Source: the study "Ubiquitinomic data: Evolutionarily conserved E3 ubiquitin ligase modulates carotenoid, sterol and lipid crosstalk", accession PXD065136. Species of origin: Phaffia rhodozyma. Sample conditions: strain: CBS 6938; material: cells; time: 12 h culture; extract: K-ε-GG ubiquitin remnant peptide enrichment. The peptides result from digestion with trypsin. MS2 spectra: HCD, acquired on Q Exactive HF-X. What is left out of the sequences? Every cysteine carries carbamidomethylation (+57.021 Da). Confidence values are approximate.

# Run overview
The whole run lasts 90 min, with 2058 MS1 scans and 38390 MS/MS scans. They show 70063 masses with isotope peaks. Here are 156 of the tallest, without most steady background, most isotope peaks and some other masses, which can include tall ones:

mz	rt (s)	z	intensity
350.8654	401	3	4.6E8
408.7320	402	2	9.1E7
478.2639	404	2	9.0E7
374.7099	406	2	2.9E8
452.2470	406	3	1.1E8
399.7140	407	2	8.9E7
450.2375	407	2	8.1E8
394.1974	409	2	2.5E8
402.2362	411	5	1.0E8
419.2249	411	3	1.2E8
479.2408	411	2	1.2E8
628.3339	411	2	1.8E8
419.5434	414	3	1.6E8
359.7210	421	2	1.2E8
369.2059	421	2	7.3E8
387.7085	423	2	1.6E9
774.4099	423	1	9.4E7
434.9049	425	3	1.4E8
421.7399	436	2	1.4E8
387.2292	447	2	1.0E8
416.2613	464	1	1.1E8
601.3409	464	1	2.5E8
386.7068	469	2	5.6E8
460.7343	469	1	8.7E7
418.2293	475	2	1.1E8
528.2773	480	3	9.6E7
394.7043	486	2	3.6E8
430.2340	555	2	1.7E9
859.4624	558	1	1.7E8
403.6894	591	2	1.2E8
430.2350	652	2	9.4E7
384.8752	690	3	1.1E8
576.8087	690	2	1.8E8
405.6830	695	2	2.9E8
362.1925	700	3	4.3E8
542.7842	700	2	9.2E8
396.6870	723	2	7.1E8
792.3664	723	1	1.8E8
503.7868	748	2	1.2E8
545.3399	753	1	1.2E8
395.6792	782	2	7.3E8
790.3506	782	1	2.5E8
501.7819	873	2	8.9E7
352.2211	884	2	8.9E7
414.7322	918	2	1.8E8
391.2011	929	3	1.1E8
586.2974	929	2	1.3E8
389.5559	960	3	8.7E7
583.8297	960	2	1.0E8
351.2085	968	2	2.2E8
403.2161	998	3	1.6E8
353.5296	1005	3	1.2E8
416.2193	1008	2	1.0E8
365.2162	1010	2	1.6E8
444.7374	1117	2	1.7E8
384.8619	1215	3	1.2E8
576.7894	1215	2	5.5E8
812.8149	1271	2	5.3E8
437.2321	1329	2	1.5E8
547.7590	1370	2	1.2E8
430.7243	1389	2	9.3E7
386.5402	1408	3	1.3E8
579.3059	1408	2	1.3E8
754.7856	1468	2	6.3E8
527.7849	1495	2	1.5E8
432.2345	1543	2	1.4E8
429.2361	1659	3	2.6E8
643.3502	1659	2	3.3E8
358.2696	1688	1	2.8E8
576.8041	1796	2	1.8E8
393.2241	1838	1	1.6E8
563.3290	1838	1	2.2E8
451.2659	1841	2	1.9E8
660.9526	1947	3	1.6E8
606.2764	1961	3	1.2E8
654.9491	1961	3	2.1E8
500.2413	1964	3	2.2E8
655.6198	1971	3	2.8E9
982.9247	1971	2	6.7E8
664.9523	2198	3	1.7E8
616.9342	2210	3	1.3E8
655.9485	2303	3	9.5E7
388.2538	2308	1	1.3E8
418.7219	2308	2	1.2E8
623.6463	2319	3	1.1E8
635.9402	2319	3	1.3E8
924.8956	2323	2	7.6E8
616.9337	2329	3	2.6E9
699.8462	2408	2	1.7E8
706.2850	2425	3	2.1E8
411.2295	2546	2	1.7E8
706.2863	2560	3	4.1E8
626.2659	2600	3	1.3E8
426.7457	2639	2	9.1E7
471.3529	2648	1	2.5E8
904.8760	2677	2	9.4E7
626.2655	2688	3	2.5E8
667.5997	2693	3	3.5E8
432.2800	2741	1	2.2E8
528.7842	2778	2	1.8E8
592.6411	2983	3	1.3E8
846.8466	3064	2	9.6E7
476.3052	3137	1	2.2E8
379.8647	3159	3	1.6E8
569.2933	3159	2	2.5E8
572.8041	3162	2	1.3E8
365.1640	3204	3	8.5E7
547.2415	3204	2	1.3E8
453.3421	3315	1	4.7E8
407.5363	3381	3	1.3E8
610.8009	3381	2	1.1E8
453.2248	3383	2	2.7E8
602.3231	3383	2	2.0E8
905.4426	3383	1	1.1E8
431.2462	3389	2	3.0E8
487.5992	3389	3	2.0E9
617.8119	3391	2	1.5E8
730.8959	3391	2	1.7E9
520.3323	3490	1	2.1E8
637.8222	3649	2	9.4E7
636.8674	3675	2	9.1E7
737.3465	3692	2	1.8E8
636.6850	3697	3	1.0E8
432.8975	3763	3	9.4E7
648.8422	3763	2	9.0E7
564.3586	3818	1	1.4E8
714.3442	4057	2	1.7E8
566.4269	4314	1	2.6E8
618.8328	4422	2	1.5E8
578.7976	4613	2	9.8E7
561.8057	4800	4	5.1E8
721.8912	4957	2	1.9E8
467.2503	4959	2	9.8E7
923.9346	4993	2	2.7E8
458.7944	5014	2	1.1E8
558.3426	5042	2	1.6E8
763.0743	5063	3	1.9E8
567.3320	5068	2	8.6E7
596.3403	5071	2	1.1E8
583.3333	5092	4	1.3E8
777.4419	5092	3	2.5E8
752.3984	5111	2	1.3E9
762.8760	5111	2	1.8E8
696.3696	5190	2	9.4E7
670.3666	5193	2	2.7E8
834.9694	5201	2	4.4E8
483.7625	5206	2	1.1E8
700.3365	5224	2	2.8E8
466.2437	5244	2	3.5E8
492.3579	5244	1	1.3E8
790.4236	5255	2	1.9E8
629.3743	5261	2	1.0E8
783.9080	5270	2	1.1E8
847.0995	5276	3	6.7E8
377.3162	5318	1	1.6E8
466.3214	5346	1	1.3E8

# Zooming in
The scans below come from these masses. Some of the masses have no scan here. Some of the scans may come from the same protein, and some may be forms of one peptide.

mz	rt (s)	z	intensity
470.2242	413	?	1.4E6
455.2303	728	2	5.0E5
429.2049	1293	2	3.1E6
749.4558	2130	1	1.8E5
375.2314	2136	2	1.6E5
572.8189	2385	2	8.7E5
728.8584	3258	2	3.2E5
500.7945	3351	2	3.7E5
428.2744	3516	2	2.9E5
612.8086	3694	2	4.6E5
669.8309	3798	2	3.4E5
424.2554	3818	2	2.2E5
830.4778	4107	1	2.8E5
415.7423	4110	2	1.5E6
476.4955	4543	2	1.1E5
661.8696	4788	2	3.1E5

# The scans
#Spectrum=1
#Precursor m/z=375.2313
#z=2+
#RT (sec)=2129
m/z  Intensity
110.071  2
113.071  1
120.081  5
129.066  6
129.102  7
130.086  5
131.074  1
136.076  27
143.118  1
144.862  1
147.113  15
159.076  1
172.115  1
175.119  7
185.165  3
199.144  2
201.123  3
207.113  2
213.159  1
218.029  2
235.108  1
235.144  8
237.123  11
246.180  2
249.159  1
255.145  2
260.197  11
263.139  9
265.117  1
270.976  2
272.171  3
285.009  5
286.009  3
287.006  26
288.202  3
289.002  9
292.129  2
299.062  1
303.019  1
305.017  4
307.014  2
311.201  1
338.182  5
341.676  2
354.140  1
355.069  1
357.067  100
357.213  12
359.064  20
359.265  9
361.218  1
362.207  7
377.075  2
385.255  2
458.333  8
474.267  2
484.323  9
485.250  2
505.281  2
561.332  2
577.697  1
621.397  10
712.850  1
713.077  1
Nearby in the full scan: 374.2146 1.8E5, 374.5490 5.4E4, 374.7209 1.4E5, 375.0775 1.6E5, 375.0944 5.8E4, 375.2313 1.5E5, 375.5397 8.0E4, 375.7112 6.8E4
Call: GAYVVIK (99%)
Source protein: Uncharacterized conserved protein (A0A0F7ST30, Phaffia rhodozyma)
Annotated peaks:
  136.08 imm(Y)
  147.11 y1+
  260.20 y2+
  621.40 y5+
  359.27 y3+
  458.33 y4+
  129.10 y1-H2O+
  362.21 internal YVV
  129.07 b2+
  130.09 y1-NH3+
  292.13 b3+
  311.20 y5++

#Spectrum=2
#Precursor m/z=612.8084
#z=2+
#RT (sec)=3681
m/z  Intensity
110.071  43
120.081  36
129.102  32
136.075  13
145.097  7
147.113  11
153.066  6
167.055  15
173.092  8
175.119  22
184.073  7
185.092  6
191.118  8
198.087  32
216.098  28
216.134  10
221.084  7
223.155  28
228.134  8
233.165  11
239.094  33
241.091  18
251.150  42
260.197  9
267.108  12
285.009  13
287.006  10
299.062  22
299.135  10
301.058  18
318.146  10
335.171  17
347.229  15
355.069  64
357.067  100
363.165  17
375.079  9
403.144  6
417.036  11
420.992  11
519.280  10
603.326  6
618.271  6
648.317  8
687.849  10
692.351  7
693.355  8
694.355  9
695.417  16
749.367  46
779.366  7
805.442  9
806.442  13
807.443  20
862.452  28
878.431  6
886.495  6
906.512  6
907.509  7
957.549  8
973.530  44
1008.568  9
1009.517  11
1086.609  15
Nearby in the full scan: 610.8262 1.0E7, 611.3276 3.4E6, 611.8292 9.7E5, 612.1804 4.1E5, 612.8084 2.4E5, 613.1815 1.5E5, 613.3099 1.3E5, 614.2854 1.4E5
Call: GSAFITEGDSKL (99%)
Source protein: Malate dehydrogenase (A0A0F7SUY4, Phaffia rhodozyma)
Annotated peaks:
  749.37 y7+
  120.08 imm(F)
  198.09 b3-H2O+
  862.45 y8+
  216.10 b3+
  335.17 a4+
  363.17 b4+
  347.23 y3+
  1009.52 y9+
  519.28 y5+
  260.20 y2+
  648.32 y6+
  403.14 internal TEGD

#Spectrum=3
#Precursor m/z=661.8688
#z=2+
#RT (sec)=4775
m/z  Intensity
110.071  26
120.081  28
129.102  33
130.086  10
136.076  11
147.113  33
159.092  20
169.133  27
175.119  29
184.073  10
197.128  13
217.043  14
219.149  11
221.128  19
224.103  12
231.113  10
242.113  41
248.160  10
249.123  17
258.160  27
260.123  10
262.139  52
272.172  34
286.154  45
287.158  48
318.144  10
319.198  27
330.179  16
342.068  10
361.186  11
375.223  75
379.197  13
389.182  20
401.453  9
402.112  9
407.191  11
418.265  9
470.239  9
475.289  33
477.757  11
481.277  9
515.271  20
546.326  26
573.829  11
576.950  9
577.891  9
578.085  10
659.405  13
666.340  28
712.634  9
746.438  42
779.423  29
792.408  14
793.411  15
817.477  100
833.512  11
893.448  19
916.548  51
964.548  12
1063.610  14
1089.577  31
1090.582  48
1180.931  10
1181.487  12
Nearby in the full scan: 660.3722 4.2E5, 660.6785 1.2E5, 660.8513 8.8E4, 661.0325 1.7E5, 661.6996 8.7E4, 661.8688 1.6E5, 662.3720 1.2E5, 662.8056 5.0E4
Call: ASTFVASIAGVATK (99%)
Source protein: Malate dehydrogenase (A0A0F7SUY4, Phaffia rhodozyma)
Annotated peaks:
  817.48 y9+
  916.55 y10+
  746.44 y8+
  242.11 b3-H2O+
  147.11 y1+
  129.10 y1-H2O+
  475.29 y5+
  120.08 imm(F)
  319.20 y3+
  546.33 y6+
  389.18 b4-H2O+
  1063.61 y11+
  659.41 y7+
  379.20 a4+
  573.83 y12-H2O++
  407.19 b4+
  130.09 y1-NH3+
  248.16 y2+
  260.12 b3+
  418.27 y4+
Further peaks fit a co-eluting peptide: HCALALLIPVTGPTQHPR [z=3] - y1+ 175.12, y2+ 272.17, b6+ 666.34, b7+ 779.42, y7+ 792.41, y10+ 1089.58

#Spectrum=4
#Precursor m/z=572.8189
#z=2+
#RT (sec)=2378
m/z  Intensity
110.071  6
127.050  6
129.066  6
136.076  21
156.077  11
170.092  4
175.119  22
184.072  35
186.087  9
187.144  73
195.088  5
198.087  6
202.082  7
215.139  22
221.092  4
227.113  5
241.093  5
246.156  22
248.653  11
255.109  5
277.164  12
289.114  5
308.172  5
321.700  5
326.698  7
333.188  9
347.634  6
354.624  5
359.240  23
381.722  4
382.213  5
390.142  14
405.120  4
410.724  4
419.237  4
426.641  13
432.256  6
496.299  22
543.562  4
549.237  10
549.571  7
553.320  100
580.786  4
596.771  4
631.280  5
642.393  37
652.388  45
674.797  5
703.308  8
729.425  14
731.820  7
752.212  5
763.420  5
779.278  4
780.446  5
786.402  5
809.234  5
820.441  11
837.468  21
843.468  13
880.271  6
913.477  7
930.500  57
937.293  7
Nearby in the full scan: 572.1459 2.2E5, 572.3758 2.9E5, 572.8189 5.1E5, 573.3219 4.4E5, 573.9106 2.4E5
Call: TLSNSPLVTGR (99%)
Source protein: COP9 signalosome complex subunit 5 (A0A0F7SQD7, Phaffia rhodozyma)
Annotated peaks:
  187.14 a2+
  930.50 y9+
  642.39 y6+
  175.12 y1+
  215.14 b2+
  729.43 y7+
  843.47 y8+
  333.19 y3+
  913.48 y9-NH3+
  432.26 y4+
  321.70 y6++
  289.11 internal SNS

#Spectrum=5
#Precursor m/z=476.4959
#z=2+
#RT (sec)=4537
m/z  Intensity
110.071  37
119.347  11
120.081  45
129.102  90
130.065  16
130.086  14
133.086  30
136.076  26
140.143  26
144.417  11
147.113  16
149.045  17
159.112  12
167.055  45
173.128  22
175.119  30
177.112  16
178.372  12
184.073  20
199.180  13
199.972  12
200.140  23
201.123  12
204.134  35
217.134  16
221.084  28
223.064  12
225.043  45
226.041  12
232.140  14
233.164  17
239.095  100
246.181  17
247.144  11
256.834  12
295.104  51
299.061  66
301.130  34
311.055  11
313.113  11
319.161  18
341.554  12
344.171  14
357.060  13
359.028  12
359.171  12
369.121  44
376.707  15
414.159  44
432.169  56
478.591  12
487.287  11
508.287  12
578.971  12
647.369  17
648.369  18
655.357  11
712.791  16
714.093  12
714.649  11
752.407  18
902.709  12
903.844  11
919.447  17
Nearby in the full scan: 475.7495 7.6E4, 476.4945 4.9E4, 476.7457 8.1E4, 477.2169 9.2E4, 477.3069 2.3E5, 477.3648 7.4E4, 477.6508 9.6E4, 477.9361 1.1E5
Call: none found

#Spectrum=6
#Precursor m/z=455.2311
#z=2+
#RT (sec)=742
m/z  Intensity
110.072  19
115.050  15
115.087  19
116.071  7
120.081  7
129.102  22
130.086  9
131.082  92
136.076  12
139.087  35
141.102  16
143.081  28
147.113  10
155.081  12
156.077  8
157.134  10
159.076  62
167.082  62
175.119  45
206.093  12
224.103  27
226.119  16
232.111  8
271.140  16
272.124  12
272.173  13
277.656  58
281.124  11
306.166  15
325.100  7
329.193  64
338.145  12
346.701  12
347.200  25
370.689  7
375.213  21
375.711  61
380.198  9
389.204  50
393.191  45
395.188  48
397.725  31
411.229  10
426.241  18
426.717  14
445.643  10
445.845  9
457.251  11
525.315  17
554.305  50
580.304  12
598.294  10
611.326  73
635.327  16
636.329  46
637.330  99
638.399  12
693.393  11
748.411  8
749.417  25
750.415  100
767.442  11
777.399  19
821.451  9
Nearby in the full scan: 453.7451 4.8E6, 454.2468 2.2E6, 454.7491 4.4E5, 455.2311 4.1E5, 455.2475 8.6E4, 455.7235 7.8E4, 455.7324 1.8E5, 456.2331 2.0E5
Call: no confident match

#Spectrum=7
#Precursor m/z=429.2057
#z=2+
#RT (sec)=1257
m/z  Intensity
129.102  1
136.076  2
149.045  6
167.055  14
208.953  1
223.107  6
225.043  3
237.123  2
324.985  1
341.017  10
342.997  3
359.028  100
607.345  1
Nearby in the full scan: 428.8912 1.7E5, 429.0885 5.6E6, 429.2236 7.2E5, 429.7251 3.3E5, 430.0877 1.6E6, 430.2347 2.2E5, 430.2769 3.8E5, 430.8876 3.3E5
Call: TYPEGYK (60%)
Source protein: COP9 signalosome complex subunit 5 (A0A0F7SQD7, Phaffia rhodozyma), if the peptide is right
Annotated peaks:
  237.12 a2+
  136.08 imm(Y)
  129.10 y1-H2O+

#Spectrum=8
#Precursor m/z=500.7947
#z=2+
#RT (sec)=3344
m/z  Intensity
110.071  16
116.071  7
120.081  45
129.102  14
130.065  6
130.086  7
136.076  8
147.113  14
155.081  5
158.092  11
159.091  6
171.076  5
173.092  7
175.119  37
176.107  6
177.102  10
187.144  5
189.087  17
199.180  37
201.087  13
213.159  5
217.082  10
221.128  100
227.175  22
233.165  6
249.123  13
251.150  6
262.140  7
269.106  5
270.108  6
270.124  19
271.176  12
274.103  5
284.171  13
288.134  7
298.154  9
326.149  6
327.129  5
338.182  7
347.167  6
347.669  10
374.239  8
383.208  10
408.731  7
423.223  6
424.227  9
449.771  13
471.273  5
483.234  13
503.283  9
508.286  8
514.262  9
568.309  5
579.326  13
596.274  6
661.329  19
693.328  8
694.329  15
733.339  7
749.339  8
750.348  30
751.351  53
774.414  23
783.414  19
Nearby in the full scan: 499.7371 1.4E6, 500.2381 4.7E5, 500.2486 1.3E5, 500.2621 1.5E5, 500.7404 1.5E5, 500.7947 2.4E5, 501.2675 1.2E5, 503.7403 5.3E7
Call: LLIFTEHK (85%)
Source protein: Uncharacterized conserved protein (A0A0F7ST30, Phaffia rhodozyma)
Annotated peaks:
  120.08 imm(F)
  199.18 a2+
  774.41 y6+
  227.18 b2+
  661.33 y5+
  110.07 imm(H)
  129.10 y1-H2O+
  147.11 y1+
  284.17 y2+
  249.12 y4-NH3++
  514.26 y4+
  130.09 y1-NH3+

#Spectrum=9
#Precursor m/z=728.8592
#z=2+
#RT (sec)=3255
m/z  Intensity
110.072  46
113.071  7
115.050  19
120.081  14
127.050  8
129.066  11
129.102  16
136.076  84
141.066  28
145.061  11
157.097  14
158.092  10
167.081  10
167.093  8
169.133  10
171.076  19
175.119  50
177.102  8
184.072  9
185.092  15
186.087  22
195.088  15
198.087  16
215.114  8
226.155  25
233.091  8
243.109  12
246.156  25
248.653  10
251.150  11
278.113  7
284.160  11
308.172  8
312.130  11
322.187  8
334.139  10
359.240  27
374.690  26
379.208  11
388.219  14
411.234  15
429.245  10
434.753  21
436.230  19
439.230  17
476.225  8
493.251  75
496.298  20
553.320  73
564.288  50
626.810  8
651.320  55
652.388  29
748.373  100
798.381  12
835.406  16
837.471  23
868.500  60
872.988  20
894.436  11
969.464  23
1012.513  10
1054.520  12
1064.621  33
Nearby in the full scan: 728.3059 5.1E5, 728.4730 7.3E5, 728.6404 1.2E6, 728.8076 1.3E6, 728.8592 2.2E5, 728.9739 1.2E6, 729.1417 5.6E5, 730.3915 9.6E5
Call: AGTGSATLSMAYAGAK (45%)
Source protein: Malate dehydrogenase (A0A0F7SUY4, Phaffia rhodozyma), if the peptide is right
Annotated peaks:
  136.08 imm(Y)
  129.10 y1-H2O+
  798.38 y8+
  894.44 y9-NH3+
  129.07 b2+
  1012.51 y10+

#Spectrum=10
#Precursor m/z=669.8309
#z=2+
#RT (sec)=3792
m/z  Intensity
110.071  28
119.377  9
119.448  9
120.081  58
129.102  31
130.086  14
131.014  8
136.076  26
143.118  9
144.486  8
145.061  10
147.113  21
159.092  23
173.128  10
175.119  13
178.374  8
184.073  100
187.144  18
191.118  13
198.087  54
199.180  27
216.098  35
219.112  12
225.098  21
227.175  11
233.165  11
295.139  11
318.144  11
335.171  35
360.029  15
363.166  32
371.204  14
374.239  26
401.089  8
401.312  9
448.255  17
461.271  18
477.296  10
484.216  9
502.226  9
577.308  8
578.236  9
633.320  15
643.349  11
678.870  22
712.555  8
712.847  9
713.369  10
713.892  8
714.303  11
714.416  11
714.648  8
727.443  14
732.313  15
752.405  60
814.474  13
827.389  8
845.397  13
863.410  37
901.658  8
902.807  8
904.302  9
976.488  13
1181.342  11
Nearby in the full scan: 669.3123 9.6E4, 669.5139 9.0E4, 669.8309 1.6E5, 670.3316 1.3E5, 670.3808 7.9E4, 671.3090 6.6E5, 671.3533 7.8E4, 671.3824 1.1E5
Compared with scan 2, the neutral mass is about 114.05 Da heavier. Shared peaks include that scan's b3+ and b4+. Moved by the same mass: scan 2's y2+ to 374.24, y3+ to 461.27, y5+ to 633.32, y7+ to 863.41, y8+ to 976.49.
Call: GSAFITEGDSK[GG]L (99%)
Source protein: Malate dehydrogenase (A0A0F7SUY4, Phaffia rhodozyma)
Annotated peaks:
  120.08 imm(F)
  198.09 b3-H2O+
  863.41 y7+
  335.17 a4+
  216.10 b3+
  363.17 b4+
  374.24 y2+
  461.27 y3+
  633.32 y5+
  976.49 y8+
  845.40 y7-H2O+
  145.06 b2+
  502.23 internal GDSK[GG]

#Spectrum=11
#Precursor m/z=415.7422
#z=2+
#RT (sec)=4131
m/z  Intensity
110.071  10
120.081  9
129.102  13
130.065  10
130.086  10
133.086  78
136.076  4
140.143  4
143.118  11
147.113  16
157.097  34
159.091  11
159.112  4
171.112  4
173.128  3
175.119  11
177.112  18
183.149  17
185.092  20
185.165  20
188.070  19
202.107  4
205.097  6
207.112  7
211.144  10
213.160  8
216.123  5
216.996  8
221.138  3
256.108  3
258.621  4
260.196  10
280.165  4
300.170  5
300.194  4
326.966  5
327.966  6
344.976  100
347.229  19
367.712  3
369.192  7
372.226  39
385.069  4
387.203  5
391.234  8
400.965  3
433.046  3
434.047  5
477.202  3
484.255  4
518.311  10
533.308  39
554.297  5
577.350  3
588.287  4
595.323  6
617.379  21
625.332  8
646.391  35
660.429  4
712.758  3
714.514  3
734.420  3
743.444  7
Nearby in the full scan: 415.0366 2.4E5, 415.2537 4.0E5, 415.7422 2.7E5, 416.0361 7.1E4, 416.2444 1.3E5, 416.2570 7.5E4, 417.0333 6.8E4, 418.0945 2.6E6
Call: SPLWSLK (99%)
Source protein: Uncharacterized conserved protein (A0A0F7ST30, Phaffia rhodozyma)
Annotated peaks:
  372.23 y6++
  533.31 y4+
  646.39 y5+
  157.10 a2+
  185.09 b2+
  347.23 y3+
  147.11 y1+
  129.10 y1-H2O+
  159.09 imm(W)
  260.20 y2+
  130.09 y1-NH3+
  743.44 y6+
  369.19 internal LWS-H2O
  387.20 internal LWS
  280.17 b3-H2O+
  484.26 b4+

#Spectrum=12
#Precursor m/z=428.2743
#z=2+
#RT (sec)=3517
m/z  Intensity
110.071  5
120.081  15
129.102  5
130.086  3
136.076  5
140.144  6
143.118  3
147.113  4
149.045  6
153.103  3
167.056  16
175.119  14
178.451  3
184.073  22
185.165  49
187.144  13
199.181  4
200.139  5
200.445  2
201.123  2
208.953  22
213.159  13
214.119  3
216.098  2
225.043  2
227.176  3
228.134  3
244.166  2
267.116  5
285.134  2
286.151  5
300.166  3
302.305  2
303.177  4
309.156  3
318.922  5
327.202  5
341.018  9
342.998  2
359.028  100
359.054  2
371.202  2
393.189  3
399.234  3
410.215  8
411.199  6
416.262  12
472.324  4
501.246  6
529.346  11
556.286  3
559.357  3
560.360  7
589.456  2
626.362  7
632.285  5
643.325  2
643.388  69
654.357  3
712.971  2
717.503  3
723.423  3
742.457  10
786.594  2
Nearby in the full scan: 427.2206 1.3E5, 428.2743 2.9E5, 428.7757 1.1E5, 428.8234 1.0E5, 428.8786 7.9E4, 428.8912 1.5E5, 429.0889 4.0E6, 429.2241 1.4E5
Call: LVNLLQR (99%)
Source protein: Uncharacterized conserved protein (A0A0F7ST30, Phaffia rhodozyma)
Annotated peaks:
  643.39 y5+
  185.17 a2+
  175.12 y1+
  213.16 b2+
  416.26 y3+
  529.35 y4+
  742.46 y6+
  626.36 y5-NH3+
  327.20 b3+
  286.15 y2-NH3+
  303.18 y2+
  399.23 y3-NH3+

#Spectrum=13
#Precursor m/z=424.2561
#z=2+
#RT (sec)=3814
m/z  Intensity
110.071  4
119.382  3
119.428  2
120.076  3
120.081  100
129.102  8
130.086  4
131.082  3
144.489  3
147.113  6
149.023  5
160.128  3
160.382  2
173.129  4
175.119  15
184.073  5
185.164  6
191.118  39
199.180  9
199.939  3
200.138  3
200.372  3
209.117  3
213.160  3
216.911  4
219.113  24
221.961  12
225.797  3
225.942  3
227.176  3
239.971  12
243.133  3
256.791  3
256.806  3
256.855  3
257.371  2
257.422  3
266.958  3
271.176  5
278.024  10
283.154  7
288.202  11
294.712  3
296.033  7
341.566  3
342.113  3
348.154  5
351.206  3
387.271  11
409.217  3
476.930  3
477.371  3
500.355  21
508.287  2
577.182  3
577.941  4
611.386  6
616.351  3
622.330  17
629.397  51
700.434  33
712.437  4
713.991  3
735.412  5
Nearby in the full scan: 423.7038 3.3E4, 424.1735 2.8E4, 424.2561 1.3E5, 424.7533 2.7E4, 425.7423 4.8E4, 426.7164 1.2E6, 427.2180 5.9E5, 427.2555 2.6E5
Call: FAELVIR (99%)
Source protein: Malate dehydrogenase (A0A0F7SUY4, Phaffia rhodozyma)
Annotated peaks:
  120.08 imm(F)
  629.40 y5+
  191.12 a2+
  700.43 y6+
  219.11 b2+
  500.36 y4+
  175.12 y1+
  387.27 y3+
  288.20 y2+
  611.39 y5-H2O+
  185.16 internal LV-CO
  271.18 y2-NH3+
  348.15 b3+
  243.13 internal EL
  213.16 internal LV

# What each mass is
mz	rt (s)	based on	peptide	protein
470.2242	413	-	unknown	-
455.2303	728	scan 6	unknown	-
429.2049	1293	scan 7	TYPEGYK (uncertain)	COP9 signalosome complex subunit 5 (A0A0F7SQD7), if the peptide is right
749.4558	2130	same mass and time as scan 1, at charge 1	GAYVVIK	Uncharacterized conserved protein (A0A0F7ST30)
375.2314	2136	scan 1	GAYVVIK	Uncharacterized conserved protein (A0A0F7ST30)
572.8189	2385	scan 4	TLSNSPLVTGR	COP9 signalosome complex subunit 5 (A0A0F7SQD7)
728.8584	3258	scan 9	AGTGSATLSMAYAGAK (only a guess)	Malate dehydrogenase (A0A0F7SUY4), if the peptide is right
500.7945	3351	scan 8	LLIFTEHK	Uncharacterized conserved protein (A0A0F7ST30)
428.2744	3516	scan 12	LVNLLQR	Uncharacterized conserved protein (A0A0F7ST30)
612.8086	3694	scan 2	GSAFITEGDSKL	Malate dehydrogenase (A0A0F7SUY4)
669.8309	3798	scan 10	GSAFITEGDSK[GG]L	Malate dehydrogenase (A0A0F7SUY4)
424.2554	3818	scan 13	FAELVIR	Malate dehydrogenase (A0A0F7SUY4)
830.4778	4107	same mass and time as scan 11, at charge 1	SPLWSLK	Uncharacterized conserved protein (A0A0F7ST30)
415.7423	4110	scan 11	SPLWSLK	Uncharacterized conserved protein (A0A0F7ST30)
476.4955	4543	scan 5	unknown	-
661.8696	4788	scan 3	ASTFVASIAGVATK	Malate dehydrogenase (A0A0F7SUY4)

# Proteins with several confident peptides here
- Scans 1, 8, 11 and 12: 4 peptides of Uncharacterized conserved protein (A0A0F7ST30, Phaffia rhodozyma). These scans cover residues 81-87, 296-303, 428-434 and 452-458 of its 486 residues.
- Scans 2, 3, 10 and 13: 3 peptides of Malate dehydrogenase (A0A0F7SUY4, Phaffia rhodozyma). These scans cover residues 153-166, 240-246 and 326-337 of its 337 residues. Scan 9 may belong here too.